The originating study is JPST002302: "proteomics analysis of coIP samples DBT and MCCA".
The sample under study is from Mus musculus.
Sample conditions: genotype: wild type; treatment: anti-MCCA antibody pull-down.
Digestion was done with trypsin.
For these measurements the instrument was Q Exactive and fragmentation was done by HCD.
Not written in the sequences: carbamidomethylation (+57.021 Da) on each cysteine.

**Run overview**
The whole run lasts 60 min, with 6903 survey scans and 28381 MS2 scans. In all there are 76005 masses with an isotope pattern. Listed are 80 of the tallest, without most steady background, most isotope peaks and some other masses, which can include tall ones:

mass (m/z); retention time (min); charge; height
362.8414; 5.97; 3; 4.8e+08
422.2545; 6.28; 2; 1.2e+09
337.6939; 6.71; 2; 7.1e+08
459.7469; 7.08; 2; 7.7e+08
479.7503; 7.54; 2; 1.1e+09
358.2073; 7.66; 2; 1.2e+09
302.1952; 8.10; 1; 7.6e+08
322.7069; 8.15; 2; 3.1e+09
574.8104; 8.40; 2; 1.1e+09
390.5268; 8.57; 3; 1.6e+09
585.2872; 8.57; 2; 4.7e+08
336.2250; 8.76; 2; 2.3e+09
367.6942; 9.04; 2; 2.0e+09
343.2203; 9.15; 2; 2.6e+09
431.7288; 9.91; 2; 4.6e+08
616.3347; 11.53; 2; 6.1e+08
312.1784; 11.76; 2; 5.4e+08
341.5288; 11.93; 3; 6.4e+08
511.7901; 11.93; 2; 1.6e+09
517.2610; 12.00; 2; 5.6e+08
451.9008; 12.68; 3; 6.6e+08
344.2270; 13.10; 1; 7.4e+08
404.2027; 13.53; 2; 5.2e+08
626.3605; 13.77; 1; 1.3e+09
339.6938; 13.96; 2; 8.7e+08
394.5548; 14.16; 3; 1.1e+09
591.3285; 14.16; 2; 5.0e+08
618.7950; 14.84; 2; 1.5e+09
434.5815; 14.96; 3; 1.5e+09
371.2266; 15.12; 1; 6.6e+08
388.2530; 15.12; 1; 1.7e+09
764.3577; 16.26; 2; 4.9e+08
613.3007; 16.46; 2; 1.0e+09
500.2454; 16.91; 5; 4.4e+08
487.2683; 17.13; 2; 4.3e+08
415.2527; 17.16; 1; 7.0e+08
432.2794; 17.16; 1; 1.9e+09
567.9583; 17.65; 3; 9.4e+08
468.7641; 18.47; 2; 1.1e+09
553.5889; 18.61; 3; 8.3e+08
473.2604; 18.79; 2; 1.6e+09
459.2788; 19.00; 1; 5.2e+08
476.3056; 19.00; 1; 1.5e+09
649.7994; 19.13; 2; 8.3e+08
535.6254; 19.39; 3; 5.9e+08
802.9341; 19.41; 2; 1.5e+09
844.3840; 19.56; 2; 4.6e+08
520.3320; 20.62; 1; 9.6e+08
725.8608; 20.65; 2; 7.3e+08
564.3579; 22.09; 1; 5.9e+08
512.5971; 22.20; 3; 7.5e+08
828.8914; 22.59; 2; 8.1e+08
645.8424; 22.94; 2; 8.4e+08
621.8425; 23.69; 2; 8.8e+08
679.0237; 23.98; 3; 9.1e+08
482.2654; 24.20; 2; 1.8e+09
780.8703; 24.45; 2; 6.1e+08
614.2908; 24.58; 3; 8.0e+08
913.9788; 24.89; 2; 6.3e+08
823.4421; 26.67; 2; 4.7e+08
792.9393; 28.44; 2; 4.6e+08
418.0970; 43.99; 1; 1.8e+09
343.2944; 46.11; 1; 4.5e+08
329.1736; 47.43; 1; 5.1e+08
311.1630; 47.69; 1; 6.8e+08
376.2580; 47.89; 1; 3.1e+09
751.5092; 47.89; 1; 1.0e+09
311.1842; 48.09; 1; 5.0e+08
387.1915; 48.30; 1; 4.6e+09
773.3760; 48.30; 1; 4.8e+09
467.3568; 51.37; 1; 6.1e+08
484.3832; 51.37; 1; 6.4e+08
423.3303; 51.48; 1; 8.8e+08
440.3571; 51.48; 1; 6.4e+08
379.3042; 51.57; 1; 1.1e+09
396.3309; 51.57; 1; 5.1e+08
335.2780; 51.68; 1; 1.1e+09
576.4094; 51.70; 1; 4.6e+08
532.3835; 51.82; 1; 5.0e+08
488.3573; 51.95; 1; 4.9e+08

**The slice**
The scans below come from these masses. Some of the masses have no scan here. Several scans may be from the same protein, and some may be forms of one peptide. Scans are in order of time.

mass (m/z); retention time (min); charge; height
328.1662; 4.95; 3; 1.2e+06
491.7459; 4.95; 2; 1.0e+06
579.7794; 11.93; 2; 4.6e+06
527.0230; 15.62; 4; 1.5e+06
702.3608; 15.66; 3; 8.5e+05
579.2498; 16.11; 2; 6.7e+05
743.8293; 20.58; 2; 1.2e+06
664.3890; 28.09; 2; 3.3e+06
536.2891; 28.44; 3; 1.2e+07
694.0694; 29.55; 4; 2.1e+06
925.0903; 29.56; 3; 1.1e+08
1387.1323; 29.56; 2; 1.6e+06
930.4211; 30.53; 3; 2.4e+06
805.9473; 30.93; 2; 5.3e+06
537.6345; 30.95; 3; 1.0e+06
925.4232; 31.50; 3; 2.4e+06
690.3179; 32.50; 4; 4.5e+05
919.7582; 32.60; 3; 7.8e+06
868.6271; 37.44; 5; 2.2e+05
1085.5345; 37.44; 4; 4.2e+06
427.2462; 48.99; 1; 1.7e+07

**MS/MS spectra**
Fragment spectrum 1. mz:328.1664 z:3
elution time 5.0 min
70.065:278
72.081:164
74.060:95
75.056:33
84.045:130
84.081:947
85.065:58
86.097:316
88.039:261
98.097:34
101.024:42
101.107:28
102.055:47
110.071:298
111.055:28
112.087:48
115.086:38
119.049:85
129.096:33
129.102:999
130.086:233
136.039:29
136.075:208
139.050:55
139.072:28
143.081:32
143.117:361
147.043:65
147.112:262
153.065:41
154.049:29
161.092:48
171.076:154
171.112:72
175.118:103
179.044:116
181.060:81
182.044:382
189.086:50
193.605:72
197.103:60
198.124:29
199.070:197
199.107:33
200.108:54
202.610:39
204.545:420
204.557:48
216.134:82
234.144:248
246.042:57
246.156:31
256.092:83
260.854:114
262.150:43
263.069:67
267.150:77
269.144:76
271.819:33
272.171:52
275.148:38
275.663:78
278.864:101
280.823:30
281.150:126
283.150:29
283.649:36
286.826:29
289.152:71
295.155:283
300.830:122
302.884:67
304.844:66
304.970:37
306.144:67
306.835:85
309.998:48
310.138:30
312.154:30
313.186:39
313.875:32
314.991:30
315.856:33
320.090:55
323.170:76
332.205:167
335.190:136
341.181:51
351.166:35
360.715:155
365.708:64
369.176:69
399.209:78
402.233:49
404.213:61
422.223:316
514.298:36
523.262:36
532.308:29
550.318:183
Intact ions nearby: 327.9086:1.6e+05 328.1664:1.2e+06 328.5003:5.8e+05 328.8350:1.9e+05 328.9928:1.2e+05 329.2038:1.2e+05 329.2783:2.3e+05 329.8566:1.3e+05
Best candidate: DM(ox)GIKSTSK
P(correct): 0.99
Alternatives: none close
Fragment matches: {"y1^2+": 74.06, "imm K-NH3": 84.08, "imm L/I": 86.10, "a1": 88.04, "imm K": 101.11, "y1-H2O": 129.10, "y1-NH3": 130.09, "y1": 147.11, "b2-CH4SO": 199.07, "y4-H2O^2+": 202.61, "y2-H2O": 216.13, "y2": 234.14, "b3-CH4SO": 256.09, "b2": 263.07, "y5-NH3^2+": 267.15, "y5^2+": 275.66, "parent-CH4SO^3+": 306.84, "b3": 320.09, "y6^2+": 332.21, "y3": 335.19, "y7^2+": 360.72, "b4-CH4SO": 369.18, "y4-H2O": 404.21, "y4": 422.22, "y5-H2O": 532.31, "y5": 550.32}

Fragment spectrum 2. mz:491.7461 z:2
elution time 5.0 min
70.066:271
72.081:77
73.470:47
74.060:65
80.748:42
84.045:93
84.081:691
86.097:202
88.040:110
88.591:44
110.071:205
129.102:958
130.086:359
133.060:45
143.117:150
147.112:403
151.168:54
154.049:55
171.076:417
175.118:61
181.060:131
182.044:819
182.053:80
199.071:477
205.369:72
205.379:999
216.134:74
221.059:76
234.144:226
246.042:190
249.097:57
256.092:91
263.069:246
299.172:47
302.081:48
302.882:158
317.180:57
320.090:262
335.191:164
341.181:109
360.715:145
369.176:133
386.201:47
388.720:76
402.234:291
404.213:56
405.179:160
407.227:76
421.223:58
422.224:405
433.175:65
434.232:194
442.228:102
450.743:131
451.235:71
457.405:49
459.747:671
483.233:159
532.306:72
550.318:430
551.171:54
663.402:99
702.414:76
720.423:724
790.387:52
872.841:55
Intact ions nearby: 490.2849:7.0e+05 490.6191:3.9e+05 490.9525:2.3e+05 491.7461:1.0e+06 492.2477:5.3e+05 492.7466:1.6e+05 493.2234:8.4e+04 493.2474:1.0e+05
Same neutral mass as scan 1, in a different charge state and at about the same time. The peaks in common include scan 1's b2, b3, y1, y2, y3, y4, y5 and y7^2+.
Best candidate: DM(ox)GIKSTSK
P(correct): 0.99
Alternatives: none close
Fragment matches: {"imm T": 74.06, "imm K-NH3": 84.08, "imm L/I": 86.10, "a1": 88.04, "y1-H2O": 129.10, "y1-NH3": 130.09, "y1": 147.11, "b2-CH4SO": 199.07, "y2-H2O": 216.13, "y2": 234.14, "b3-CH4SO": 256.09, "b2": 263.07, "b3-H2O": 302.08, "y3-H2O": 317.18, "b3": 320.09, "y3": 335.19, "y7^2+": 360.72, "b4-CH4SO": 369.18, "y8-CH4SO^2+": 402.23, "y4-H2O": 404.21, "a4": 405.18, "y4": 422.22, "b4": 433.18, "y8^2+": 434.23, "parent-CH4SO^2+": 459.75, "parent-NH3^2+": 483.23, "y5-H2O": 532.31, "y5": 550.32, "y6": 663.40, "y7-H2O": 702.41, "y7": 720.42}

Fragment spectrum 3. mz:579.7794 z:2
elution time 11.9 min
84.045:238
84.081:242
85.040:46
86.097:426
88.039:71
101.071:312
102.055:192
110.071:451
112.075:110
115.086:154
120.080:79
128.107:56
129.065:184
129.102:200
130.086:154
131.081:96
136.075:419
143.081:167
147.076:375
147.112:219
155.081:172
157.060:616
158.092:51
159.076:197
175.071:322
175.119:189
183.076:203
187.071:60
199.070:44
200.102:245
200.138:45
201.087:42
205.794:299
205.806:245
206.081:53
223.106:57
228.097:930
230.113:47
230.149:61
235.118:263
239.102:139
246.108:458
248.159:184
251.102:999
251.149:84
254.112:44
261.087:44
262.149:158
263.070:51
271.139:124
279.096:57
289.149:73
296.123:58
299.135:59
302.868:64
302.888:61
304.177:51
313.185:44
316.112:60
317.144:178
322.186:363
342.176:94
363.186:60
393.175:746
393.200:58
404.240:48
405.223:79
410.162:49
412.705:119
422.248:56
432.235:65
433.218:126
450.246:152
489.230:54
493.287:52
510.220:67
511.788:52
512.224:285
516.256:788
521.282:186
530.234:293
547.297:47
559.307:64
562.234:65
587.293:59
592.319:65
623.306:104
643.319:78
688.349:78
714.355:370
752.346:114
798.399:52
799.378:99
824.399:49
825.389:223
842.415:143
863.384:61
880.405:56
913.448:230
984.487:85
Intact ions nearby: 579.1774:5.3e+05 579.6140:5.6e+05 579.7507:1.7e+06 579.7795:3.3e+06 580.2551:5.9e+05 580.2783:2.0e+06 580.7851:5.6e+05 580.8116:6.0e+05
Best candidate: SSAAQAIHPGYG
P(correct): 0.99
Alternatives: none close
Fragment matches: {"imm Q-NH3": 84.05, "imm L/I": 86.10, "imm Q": 101.07, "imm H": 110.07, "imm Y": 136.08, "a2": 147.08, "b2-H2O": 157.06, "b2": 175.07, "b3-H2O": 228.10, "int. SAA": 230.11, "y2": 239.10, "b3": 246.11, "int. AAQ": 271.14, "a4": 289.15, "y3": 296.12, "b4-H2O": 299.14, "int. QAI": 313.19, "b4": 317.14, "int. AIH": 322.19, "int. AAQA": 342.18, "y4": 393.18, "int. IHPG": 405.22, "int. QAIH": 450.25, "y5": 530.23, "y6": 643.32, "y7": 714.36, "y8-NH3": 825.39, "y8": 842.42, "y9": 913.45, "y10": 984.49}

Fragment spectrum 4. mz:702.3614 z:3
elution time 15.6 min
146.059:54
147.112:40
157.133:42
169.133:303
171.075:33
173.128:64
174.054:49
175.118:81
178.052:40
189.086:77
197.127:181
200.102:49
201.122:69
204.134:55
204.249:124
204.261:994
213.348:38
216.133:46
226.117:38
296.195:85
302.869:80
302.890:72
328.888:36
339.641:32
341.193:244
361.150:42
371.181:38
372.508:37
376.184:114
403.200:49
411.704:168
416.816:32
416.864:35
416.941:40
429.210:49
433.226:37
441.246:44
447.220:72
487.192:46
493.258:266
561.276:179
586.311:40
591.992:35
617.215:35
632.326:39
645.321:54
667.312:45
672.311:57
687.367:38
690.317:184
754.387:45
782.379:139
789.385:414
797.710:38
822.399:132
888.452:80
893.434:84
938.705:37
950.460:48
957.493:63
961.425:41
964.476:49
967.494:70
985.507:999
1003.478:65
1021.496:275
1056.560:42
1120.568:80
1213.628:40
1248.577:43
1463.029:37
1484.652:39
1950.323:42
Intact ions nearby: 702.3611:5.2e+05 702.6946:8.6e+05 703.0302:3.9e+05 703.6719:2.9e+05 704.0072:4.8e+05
Best candidate: STSKSIM(ox)AAAGVPVVEGYHGK
P(correct): 0.99
Alternatives: none close
Fragment matches: {"y1": 147.11, "int. VP-CO": 169.13, "b2-H2O": 171.08, "int. SI-CO": 173.13, "b2": 189.09, "int. VP": 197.13, "int. AAG": 200.10, "int. SI": 201.12, "y2": 204.13, "int. SK": 216.13, "int. VPV": 296.20, "y3": 341.19, "int. M(ox)AAA": 361.15, "b7^2+": 376.18, "int. IM(ox)AA": 403.20, "b8^2+": 411.70, "b9^2+": 447.22, "int. EGYH": 487.19, "y9^2+": 493.26, "y5": 561.28, "b6-H2O": 586.31, "int. PVVEGY": 645.32, "y6-H2O": 672.31, "b7-CH4SO": 687.37, "y6": 690.32, "y7": 789.39, "b8": 822.40, "y8": 888.45, "b9": 893.43, "b11-CH4SO": 957.49, "b10": 964.48, "y9-H2O": 967.49, "y9": 985.51, "b11-H2O": 1003.48, "b11": 1021.50, "b12-CH4SO": 1056.56, "b12": 1120.57}

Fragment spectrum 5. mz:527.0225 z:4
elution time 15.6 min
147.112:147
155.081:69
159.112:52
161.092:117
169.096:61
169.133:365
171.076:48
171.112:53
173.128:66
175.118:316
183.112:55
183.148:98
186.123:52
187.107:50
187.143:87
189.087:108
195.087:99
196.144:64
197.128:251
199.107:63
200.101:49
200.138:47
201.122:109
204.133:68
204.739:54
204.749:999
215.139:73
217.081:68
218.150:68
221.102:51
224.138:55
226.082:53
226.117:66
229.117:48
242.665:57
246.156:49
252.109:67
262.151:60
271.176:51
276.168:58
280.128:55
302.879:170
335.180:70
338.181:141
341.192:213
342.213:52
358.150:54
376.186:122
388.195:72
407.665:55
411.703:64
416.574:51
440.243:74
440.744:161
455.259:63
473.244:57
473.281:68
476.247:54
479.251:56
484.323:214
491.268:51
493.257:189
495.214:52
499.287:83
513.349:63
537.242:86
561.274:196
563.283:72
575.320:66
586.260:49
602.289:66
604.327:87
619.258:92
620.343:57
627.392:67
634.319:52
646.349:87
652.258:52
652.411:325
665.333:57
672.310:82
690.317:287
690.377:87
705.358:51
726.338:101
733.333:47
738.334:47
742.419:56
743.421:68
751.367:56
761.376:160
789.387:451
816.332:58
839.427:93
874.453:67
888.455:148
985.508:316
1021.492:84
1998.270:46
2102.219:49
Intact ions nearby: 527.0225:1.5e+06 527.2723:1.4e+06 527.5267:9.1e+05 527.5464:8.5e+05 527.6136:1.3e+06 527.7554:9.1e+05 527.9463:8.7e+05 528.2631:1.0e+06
The same neutral mass as scan 4, at another charge and at about the same time. Recurring here: that scan's y2, y3, y5, y6, y7, y8, y9 and y9^2+.
Best candidate: STSKSIM(ox)AAAGVPVVEGYHGK
P(correct): 0.99
Alternatives: none close
Fragment matches: {"y1": 147.11, "a2": 161.09, "b2-H2O": 171.08, "y2-H2O": 186.12, "y2-NH3": 187.11, "b2": 189.09, "int. AAG": 200.10, "y2": 204.13, "y3": 341.19, "int. GYH": 358.15, "b7^2+": 376.19, "b8^2+": 411.70, "y9^2+": 493.26, "y5": 561.27, "b6": 604.33, "y6-H2O": 672.31, "y6": 690.32, "b7": 751.37, "y7": 789.39, "y8": 888.46, "y9": 985.51, "b11": 1021.49}

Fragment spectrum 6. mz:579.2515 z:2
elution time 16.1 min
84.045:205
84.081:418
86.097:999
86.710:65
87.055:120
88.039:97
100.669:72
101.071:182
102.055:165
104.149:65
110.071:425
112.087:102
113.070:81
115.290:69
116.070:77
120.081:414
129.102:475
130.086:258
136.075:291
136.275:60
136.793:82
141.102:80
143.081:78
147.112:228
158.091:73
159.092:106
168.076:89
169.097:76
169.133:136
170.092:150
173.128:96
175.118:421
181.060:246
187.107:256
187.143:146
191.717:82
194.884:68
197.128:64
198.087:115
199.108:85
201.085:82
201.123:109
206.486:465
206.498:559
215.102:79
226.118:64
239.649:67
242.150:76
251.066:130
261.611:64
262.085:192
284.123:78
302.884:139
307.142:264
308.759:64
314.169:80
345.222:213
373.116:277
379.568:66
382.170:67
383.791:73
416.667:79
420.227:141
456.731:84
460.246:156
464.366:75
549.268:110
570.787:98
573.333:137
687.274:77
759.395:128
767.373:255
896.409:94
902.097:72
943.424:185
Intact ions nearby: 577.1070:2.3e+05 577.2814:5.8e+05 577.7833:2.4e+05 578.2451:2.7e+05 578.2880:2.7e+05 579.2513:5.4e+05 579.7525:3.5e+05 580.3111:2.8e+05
Best candidate: NM(ox)EFAELCK
P(correct): 0.99
Alternatives: none close
Fragment matches: {"imm E-H2O": 84.05, "imm K-NH3": 84.08, "imm L/I": 86.10, "a1": 87.06, "imm E": 102.06, "imm F": 120.08, "y1-H2O": 129.10, "y1-NH3": 130.09, "y1": 147.11, "b2-CH4SO": 198.09, "b2": 262.09, "y2": 307.14, "int. AEL": 314.17, "b3-H2O": 373.12, "y3": 420.23, "y4": 549.27, "y6": 767.37, "y7": 896.41}

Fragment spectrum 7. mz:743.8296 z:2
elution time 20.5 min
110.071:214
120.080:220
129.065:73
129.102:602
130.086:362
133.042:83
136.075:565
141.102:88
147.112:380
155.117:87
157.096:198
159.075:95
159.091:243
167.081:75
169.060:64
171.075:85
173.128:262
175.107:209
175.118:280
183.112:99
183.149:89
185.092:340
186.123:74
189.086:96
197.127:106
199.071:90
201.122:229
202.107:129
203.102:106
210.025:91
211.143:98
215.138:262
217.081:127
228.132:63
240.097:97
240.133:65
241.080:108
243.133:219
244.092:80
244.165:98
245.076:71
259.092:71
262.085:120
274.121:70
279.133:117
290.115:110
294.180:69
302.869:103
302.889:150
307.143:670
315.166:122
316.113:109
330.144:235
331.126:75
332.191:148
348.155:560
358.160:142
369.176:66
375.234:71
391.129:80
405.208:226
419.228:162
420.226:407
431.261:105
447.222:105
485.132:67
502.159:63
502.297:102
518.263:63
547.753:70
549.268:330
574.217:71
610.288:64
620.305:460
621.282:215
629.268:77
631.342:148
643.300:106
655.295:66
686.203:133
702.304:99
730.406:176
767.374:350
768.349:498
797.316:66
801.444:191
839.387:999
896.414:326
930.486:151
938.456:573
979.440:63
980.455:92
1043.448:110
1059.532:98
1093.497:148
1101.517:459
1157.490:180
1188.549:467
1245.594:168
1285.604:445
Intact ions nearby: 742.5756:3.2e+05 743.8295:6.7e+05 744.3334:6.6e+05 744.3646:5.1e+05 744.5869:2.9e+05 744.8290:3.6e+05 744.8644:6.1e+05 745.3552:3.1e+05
Compared with scan 6, the neutral mass is about 329.16 Da heavier. The peaks in common include that scan's y1, y2, y3, y4, y6 and y7.
Best candidate: LSENM(ox)EFAELCK
P(correct): 0.99
Alternatives: none close
Fragment matches: {"imm F": 120.08, "y1-H2O": 129.10, "y1-NH3": 130.09, "imm C(cam)": 133.04, "y1": 147.11, "a2": 173.13, "b2-H2O": 183.11, "b2": 201.12, "y2-NH3": 290.12, "y2": 307.14, "int. EFA-H2O": 330.14, "int. SEN": 331.13, "int. EFA": 348.16, "int. ENM(ox)": 391.13, "y3": 420.23, "y4": 549.27, "b5-NH3": 574.22, "y5": 620.31, "y6": 767.37, "y7": 896.41, "y8": 1043.45, "y9-CH4SO": 1093.50, "y9": 1157.49}

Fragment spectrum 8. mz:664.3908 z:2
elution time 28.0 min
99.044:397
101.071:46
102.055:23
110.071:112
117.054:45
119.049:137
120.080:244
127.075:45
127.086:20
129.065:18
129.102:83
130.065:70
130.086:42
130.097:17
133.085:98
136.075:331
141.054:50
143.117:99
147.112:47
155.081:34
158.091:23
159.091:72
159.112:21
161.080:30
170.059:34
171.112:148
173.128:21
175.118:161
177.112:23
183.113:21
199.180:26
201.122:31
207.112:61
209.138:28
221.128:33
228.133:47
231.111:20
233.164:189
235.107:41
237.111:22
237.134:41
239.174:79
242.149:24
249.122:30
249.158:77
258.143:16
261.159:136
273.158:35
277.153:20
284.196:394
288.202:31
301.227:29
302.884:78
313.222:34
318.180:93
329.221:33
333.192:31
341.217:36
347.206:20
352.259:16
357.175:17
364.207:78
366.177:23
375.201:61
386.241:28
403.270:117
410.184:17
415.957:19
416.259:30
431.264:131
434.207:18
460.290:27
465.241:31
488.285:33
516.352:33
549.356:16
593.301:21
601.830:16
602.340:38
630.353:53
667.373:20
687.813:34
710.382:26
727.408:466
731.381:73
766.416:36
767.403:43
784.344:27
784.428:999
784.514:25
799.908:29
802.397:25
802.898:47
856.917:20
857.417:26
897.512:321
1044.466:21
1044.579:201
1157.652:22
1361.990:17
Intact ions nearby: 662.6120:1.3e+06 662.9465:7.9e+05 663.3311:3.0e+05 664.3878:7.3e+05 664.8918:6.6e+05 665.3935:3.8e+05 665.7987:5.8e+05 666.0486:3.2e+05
Best candidate: GIIFIGPPSSAIR
P(correct): 0.99
Alternatives: none close
Fragment matches: {"imm F": 120.08, "int. GP-CO": 127.09, "a2": 143.12, "int. GP": 155.08, "y1-NH3": 158.09, "b2": 171.11, "y1": 175.12, "int. IF-CO": 233.16, "int. IF": 261.16, "b3": 284.20, "y2": 288.20, "int. FIG": 318.18, "y7^2+": 364.21, "a4": 403.27, "b4": 431.26, "y6": 630.35, "y7-NH3": 710.38, "y7": 727.41, "y8-H2O": 766.42, "y8-NH3": 767.40, "y8": 784.43, "y9": 897.51, "y10": 1044.58}

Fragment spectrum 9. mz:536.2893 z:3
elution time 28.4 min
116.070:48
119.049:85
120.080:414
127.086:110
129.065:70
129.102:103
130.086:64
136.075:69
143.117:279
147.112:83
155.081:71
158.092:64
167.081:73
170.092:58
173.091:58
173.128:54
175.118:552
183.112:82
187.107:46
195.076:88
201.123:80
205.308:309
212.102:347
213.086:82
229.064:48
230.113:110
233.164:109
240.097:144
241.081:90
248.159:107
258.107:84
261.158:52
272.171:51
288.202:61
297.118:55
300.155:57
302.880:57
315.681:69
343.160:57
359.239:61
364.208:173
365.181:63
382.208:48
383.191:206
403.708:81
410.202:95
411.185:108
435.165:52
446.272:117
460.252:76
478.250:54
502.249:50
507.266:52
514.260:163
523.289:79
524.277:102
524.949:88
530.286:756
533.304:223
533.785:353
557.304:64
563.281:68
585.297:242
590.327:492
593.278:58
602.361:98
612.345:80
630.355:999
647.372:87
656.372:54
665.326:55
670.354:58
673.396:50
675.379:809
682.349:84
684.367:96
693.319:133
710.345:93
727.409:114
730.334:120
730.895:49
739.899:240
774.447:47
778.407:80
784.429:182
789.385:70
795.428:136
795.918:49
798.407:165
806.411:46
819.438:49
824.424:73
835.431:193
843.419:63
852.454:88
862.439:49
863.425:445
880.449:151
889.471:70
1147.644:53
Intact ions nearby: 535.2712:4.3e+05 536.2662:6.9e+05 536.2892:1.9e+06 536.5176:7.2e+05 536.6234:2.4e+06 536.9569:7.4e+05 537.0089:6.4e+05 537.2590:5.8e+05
Best candidate: unidentified

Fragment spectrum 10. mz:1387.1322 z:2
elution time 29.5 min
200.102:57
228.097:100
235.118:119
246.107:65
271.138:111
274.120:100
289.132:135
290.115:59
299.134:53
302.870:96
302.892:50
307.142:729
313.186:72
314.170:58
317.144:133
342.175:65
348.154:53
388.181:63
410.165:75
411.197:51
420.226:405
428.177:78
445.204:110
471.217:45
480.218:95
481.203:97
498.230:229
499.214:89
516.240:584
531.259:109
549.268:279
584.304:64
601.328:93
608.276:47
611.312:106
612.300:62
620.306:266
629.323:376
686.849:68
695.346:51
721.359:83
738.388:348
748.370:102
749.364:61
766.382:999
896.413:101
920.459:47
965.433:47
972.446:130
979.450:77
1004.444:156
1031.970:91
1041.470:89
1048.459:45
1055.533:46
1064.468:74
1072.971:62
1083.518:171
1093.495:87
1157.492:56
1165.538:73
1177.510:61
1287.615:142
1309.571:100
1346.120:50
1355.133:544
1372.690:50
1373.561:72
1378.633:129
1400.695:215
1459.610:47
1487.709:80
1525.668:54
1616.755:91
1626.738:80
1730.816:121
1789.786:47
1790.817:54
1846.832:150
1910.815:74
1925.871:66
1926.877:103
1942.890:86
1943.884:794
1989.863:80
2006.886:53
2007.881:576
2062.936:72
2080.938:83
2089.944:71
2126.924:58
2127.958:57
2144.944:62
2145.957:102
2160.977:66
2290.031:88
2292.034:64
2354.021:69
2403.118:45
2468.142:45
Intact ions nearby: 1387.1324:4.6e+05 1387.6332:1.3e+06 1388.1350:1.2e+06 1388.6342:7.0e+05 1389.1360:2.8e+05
Compared with scan 7, the neutral mass is about 1286.61 Da heavier. Recurring here: scan 7's y2, y3, y4, y5, y7 and y9. Moved by the same mass: scan 7's b2 to 1487.71 (b15 here).
Best candidate: SSAAQAIHPGYGFLSENM(ox)EFAELCK
P(correct): 0.99
Alternatives: none close
Fragment matches: {"int. AQ": 200.10, "b3-H2O": 228.10, "int. HP": 235.12, "b3": 246.11, "int. AAQ": 271.14, "int. LC": 274.12, "y2-H2O": 289.13, "y2-NH3": 290.12, "b4-H2O": 299.13, "y2": 307.14, "int. QAI": 313.19, "int. AEL": 314.17, "b4": 317.14, "int. AAQA": 342.18, "int. EFA": 348.15, "y3": 420.23, "b5-NH3": 428.18, "b5": 445.20, "b6-H2O": 498.23, "b6-NH3": 499.21, "b6": 516.24, "y4-H2O": 531.26, "y4": 549.27, "a7": 601.33, "b7-H2O": 611.31, "b7-NH3": 612.30, "y5": 620.31, "b7": 629.32, "a8": 738.39, "b8-H2O": 748.37, "b8-NH3": 749.36, "b8": 766.38, "y7": 896.41, "b10": 920.46, "y17-CH4SO^2+": 972.45, "y8-CH4SO": 979.45, "y17^2+": 1004.44, "y18-NH3^2+": 1064.47, "y18^2+": 1072.97, "b11": 1083.52, "y9-CH4SO": 1093.50, "y9": 1157.49, "b22^2+": 1177.51, "b13": 1287.62, "y11-CH4SO": 1309.57, "parent-CH4SO^2+": 1355.13, "a14": 1372.69, "y11": 1373.56, "parent-NH3^2+": 1378.63, "b14": 1400.70, "b15": 1487.71, "b16": 1616.76, "y14-CH4SO": 1626.74, "b17": 1730.82, "y16-CH4SO": 1846.83, "y16": 1910.82, "b19-CH4SO": 1942.89, "y17-CH4SO": 1943.88, "b19-NH3": 1989.86, "b19": 2006.89, "y17": 2007.88, "y18-CH4SO": 2080.94, "b20-CH4SO": 2089.94, "y18-H2O": 2126.92, "y18": 2144.94, "y18 iso1": 2145.96, "b22-CH4SO": 2290.03, "b22": 2354.02, "b23-CH4SO": 2403.12}

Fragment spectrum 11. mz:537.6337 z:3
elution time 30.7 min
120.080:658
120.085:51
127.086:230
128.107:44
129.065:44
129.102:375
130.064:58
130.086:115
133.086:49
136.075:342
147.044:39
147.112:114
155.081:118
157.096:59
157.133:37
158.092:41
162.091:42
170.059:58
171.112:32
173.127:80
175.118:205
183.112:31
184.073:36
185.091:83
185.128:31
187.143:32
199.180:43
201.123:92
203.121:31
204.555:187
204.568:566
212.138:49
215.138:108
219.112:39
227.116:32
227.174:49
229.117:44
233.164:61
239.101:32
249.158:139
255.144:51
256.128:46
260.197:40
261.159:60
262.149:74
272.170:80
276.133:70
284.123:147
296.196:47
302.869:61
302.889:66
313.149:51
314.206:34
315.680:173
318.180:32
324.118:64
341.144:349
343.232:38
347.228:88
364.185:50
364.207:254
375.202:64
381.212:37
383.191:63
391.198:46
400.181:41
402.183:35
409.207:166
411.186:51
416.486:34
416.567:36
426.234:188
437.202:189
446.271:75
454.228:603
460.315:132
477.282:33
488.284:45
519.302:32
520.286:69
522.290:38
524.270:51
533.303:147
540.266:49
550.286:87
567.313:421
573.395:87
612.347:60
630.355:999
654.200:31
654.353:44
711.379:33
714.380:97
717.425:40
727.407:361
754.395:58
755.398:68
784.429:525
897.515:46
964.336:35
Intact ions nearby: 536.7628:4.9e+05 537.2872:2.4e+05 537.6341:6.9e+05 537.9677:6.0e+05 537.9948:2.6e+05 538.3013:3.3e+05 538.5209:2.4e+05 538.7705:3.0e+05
Against scan 8, this peptide measures about 283.11 Da heavier. The peaks in common include that scan's y1, y6, y7, y7^2+, y8 and y9. Moved by the same mass: scan 8's b2 to 454.23 (b4 here), b3 to 567.31 (b5 here), b4 to 714.38 (b6 here).
Best candidate: (+26)-QEGIIFIGPPSSAIR
P(correct): 0.90
Alternatives: none close
Fragment matches: {"imm F": 120.08, "a1": 127.09, "b1": 155.08, "int. PS-CO": 157.10, "int. AI-CO": 157.13, "y1-NH3": 158.09, "int. GI": 171.11, "y1": 175.12, "int. PS": 185.09, "int. AI": 185.13, "int. II-CO": 199.18, "int. II": 227.17, "int. IF-CO": 233.16, "a2": 256.13, "int. IF": 261.16, "b2": 284.12, "a3": 313.15, "y6^2+": 315.68, "int. FIG": 318.18, "b3-NH3": 324.12, "b3": 341.14, "y7^2+": 364.21, "a4": 426.23, "b4-NH3": 437.20, "y4": 446.27, "b4": 454.23, "y5": 533.30, "b5-NH3": 550.29, "b5": 567.31, "y6-H2O": 612.35, "y6": 630.36, "b6": 714.38, "y7": 727.41, "y8": 784.43, "y9": 897.52}

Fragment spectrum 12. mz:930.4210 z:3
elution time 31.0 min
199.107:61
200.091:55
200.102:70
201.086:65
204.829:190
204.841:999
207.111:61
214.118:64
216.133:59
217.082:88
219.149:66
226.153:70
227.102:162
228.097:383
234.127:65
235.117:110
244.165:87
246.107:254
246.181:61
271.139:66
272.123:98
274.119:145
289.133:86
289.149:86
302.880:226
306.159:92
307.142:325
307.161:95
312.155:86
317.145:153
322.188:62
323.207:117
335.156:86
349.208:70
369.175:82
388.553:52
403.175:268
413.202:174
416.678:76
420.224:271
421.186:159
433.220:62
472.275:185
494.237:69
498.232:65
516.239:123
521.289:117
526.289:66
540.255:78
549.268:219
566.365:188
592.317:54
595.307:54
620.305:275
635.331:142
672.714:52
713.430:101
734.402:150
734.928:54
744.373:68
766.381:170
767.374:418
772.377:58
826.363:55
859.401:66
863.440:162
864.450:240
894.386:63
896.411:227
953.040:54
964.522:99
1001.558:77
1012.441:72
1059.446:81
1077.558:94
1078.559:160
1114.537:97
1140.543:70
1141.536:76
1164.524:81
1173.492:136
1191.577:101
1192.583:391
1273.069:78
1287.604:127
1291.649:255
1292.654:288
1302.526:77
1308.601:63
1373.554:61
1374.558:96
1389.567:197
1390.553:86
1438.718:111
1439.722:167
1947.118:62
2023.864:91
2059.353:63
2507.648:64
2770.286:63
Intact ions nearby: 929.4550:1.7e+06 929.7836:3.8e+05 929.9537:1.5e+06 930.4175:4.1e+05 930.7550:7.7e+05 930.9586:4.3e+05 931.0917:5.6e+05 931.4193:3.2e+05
Against scan 10, this peptide measures about 15.99 Da heavier. The peaks in common include scan 10's b6, b8, b13, y2, y3, y4, y5 and y7. Moved by the same mass, divided by the ion's charge: that scan's y9 to 1173.49, y11 to 1389.57, y17 to 2023.86, y17^2+ to 1012.44.
Best candidate: SSAAQAIHPGYGFLSENM(diox)EFAELCK
P(correct): 0.90
Alternatives: none close
Fragment matches: {"b3-H2O": 228.10, "b3": 246.11, "int. AAQ": 271.14, "y2-H2O": 289.13, "a4": 289.15, "y2": 307.14, "b4": 317.15, "int. AIH": 322.19, "y3": 420.22, "b6-H2O": 498.23, "b6": 516.24, "y4": 549.27, "y5": 620.31, "b15^2+": 744.37, "b8": 766.38, "y6": 767.37, "b9": 863.44, "y7": 896.41, "y17^2+": 1012.44, "y8": 1059.45, "b12": 1140.54, "b12 iso1": 1141.54, "y20-NH3^2+": 1164.52, "y9": 1173.49, "b13": 1287.60, "y10": 1302.53, "y11": 1389.57, "y17": 2023.86}

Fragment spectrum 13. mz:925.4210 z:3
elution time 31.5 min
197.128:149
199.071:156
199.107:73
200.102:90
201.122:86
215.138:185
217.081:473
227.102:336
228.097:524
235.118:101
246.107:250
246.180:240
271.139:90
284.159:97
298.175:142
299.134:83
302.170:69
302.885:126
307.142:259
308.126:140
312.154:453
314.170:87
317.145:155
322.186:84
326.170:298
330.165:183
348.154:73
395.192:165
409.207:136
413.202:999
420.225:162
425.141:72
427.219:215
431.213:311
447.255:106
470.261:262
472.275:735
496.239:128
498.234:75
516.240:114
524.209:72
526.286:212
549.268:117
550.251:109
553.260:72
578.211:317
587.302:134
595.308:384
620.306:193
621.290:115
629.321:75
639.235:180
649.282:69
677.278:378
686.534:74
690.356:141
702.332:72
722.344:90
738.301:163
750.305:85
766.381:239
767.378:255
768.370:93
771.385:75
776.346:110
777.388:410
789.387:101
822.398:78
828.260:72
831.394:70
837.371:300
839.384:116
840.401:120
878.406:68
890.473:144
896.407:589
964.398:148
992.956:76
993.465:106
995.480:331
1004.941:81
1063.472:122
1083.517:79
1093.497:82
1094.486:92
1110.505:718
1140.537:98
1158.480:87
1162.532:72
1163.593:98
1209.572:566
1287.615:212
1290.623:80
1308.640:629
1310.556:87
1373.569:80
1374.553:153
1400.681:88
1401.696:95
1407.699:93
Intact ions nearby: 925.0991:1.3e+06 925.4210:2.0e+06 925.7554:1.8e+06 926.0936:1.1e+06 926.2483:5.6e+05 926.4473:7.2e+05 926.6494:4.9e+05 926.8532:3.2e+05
Against scan 10, this peptide measures about 0.99 Da heavier. The peaks in common include that scan's b11, b13, b14, y2, y3, y4, y5 and y7. Shifted by that mass, divided by the ion's charge: scan 10's y9 to 1158.48, y11 to 1374.55, y17^2+ to 1004.94.
Best candidate: SSAAQAIHPGYGFLSEN(deam)M(ox)EFAELCK
P(correct): 0.95
Alternatives: none close
Fragment matches: {"b3-H2O": 228.10, "b3": 246.11, "int. AAQ": 271.14, "b4-H2O": 299.13, "y2": 307.14, "int. LSE-H2O": 312.15, "int. AEL": 314.17, "b4": 317.15, "int. AIH": 322.19, "int. LSE": 330.17, "int. EFA": 348.15, "y3": 420.23, "b6-H2O": 498.23, "b6": 516.24, "y4": 549.27, "y5": 620.31, "b7": 629.32, "b8": 766.38, "y6": 767.38, "y14-H2O^2+": 837.37, "y7-H2O": 878.41, "y7": 896.41, "y17^2+": 1004.94, "b11": 1083.52, "b12": 1140.54, "y9": 1158.48, "b13": 1287.62, "y11-CH4SO": 1310.56, "y11": 1374.55, "b14": 1400.68, "b14 iso1": 1401.70}

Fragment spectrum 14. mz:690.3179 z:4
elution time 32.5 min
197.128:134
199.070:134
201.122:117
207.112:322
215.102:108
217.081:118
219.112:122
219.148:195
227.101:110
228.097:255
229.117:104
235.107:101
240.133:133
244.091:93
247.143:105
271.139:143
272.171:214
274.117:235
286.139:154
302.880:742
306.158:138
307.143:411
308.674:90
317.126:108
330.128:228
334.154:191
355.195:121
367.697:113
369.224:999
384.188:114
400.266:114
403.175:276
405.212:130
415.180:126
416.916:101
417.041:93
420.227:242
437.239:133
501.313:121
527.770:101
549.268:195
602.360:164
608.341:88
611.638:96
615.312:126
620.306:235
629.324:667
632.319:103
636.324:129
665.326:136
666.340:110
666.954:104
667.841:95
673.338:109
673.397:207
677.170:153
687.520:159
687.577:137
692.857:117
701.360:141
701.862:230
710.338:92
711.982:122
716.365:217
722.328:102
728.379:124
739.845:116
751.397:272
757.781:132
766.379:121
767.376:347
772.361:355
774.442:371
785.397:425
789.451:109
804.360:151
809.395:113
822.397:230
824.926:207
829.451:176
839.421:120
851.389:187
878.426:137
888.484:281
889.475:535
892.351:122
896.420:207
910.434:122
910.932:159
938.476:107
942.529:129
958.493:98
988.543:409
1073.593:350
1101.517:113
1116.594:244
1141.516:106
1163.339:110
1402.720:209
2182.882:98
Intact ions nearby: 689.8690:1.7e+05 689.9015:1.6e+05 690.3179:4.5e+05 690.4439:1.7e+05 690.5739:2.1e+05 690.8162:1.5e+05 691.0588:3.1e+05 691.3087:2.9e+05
Best candidate: SSAAQAIHPGYGFLSENMEFAELCK with an M+1 precursor
P(correct): 0.70
Alternatives: SSAAQAIHPGYGFLSEN(deam)MEFAELCK, probability 0.10
Fragment matches, assuming the first: {"b3-H2O": 228.10, "y2": 307.14, "y6^2+": 384.19, "y3": 420.23, "y4": 549.27, "y5": 620.31, "b7": 629.32, "b8": 766.38, "y6": 767.38, "y7": 896.42}

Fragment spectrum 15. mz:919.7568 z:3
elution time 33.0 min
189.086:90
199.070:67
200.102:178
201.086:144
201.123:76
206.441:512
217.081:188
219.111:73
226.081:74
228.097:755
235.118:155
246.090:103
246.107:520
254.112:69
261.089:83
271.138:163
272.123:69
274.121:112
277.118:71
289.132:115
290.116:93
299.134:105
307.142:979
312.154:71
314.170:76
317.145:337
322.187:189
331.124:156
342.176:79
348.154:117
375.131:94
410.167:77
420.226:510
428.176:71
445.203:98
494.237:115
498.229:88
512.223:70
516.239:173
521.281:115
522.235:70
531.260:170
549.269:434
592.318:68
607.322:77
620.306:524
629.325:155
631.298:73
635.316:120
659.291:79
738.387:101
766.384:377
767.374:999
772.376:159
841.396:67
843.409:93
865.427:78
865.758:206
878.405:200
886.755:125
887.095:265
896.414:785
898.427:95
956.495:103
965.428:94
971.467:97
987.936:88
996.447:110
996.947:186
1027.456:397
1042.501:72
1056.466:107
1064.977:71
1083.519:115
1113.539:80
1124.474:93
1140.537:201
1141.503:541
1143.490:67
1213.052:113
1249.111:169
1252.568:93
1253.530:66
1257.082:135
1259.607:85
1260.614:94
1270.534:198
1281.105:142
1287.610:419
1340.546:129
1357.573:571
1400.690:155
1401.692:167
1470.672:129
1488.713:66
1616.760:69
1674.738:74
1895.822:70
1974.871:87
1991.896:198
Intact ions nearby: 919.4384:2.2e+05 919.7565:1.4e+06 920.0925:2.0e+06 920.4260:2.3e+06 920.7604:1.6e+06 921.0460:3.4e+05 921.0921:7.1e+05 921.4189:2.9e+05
Against scan 10, this peptide measures about 16.00 Da lighter. Recurring here: that scan's b13, b14, b16, y2, y3, y4, y5 and y7. Shifted by that mass, divided by the ion's charge: that scan's y9 to 1141.50, y11 to 1357.57, y17 to 1991.90, y17^2+ to 996.45, y18^2+ to 1064.98.
Best candidate: SSAAQAIHPGYGFLSENMEFAELCK
P(correct): 0.99
Alternatives: none close
Fragment matches: {"int. SE-CO": 189.09, "int. SE-H2O": 199.07, "int. AQ": 200.10, "int. AE": 201.09, "int. LS": 201.12, "int. SE": 217.08, "int. FA": 219.11, "b3-H2O": 228.10, "int. HP": 235.12, "int. NM": 246.09, "b3": 246.11, "int. ME": 261.09, "int. AAQ": 271.14, "int. LC": 274.12, "int. EF": 277.12, "y2-H2O": 289.13, "y2-NH3": 290.12, "b4-H2O": 299.13, "y2": 307.14, "int. AEL": 314.17, "b4": 317.15, "int. AIH": 322.19, "int. SEN": 331.12, "int. AAQA": 342.18, "int. EFA": 348.15, "int. ENM": 375.13, "y3": 420.23, "b5-NH3": 428.18, "b5": 445.20, "b6-H2O": 498.23, "b6": 516.24, "int. PGYGF": 522.24, "y4-H2O": 531.26, "y4": 549.27, "y5": 620.31, "b7": 629.33, "int. PGYGFL": 635.32, "a8": 738.39, "b8": 766.38, "y6": 767.37, "y7-H2O": 878.41, "y7": 896.41, "y17-NH3^2+": 987.94, "y17^2+": 996.45, "y17^2+ iso1": 996.95, "y8": 1027.46, "y18-NH3^2+": 1056.47, "y18^2+": 1064.98, "b11": 1083.52, "y9-NH3": 1124.47, "b12": 1140.54, "y9": 1141.50, "a13": 1259.61, "a13 iso1": 1260.61, "y10": 1270.53, "b13": 1287.61, "y11-NH3": 1340.55, "y11": 1357.57, "b14": 1400.69, "b14 iso1": 1401.69, "b16": 1616.76, "y14": 1674.74, "y17-NH3": 1974.87, "y17": 1991.90}

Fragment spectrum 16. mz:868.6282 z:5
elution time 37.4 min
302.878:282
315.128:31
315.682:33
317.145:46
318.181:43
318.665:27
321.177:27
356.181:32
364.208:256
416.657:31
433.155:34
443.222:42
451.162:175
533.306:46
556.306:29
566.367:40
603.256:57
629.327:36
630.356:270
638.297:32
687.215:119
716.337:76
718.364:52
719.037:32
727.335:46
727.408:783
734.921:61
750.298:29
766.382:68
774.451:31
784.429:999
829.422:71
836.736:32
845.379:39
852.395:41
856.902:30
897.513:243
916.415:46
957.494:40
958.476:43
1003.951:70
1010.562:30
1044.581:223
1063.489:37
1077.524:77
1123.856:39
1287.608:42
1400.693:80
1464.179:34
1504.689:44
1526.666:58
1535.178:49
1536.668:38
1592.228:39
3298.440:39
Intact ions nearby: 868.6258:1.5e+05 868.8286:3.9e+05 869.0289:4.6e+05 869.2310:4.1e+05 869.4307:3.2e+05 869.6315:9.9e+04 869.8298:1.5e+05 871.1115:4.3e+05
Compared with scan 10, this peptide measures about 1565.85 Da heavier. The peaks in common include that scan's b4, b7, b8, b13 and b14.
Best candidate: SSAAQAIHPGYGFLSENM(ox)EFAELCKQEGIIFIGPPSSAIR
P(correct): 0.90
Alternatives: none close
Fragment matches: {"int. QEG": 315.13, "y6^2+": 315.68, "b4": 317.15, "int. GFL": 318.18, "y7^2+": 364.21, "int. KQEG": 443.22, "y5": 533.31, "b7": 629.33, "y6": 630.36, "y7": 727.41, "b8": 766.38, "y8": 784.43, "b17-H2O^2+": 856.90, "y9": 897.51, "b19^2+": 1003.95, "y10": 1044.58, "b13": 1287.61, "b14": 1400.69, "b28-NH3^2+": 1526.67, "b28^2+": 1535.18}

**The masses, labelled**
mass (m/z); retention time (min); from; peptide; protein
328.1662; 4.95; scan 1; DM(ox)GIKSTSK; Mccc1
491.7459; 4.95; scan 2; DM(ox)GIKSTSK; Mccc1
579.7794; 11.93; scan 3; SSAAQAIHPGYG; Mccc1
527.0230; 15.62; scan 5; STSKSIM(ox)AAAGVPVVEGYHGK; Mccc1
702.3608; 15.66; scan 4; STSKSIM(ox)AAAGVPVVEGYHGK; Mccc1
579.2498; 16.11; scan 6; NM(ox)EFAELCK; Mccc1
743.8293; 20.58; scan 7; LSENM(ox)EFAELCK; Mccc1
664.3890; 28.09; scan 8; GIIFIGPPSSAIR; Mccc1
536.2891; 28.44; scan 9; unknown; -
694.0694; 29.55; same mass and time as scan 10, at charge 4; SSAAQAIHPGYGFLSENM(ox)EFAELCK; Mccc1
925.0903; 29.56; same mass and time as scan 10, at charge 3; SSAAQAIHPGYGFLSENM(ox)EFAELCK; Mccc1
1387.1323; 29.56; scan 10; SSAAQAIHPGYGFLSENM(ox)EFAELCK; Mccc1
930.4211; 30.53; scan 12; SSAAQAIHPGYGFLSENM(diox)EFAELCK; Mccc1
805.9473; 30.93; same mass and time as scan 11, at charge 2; (+26)-QEGIIFIGPPSSAIR; Mccc1
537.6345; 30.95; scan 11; (+26)-QEGIIFIGPPSSAIR; Mccc1
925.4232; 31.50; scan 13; SSAAQAIHPGYGFLSEN(deam)M(ox)EFAELCK; Mccc1
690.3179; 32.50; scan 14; SSAAQAIHPGYGFLSENMEFAELCK with an M+1 precursor (modification uncertain); Mccc1
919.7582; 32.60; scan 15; SSAAQAIHPGYGFLSENMEFAELCK; Mccc1
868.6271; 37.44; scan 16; SSAAQAIHPGYGFLSENM(ox)EFAELCKQEGIIFIGPPSSAIR; Mccc1
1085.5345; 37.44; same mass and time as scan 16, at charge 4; SSAAQAIHPGYGFLSENM(ox)EFAELCKQEGIIFIGPPSSAIR; Mccc1
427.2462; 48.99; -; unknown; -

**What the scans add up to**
- Scans 1, 2, 3, 4, 5, 6, 7, 8, 10, 11, 12, 13, 14, 15 and 16: 9 peptides of Methylcrotonoyl-CoA carboxylase subunit alpha, mitochondrial (Mccc1, Q99MR8). These scans cover residues 115-180 of its 717 residues.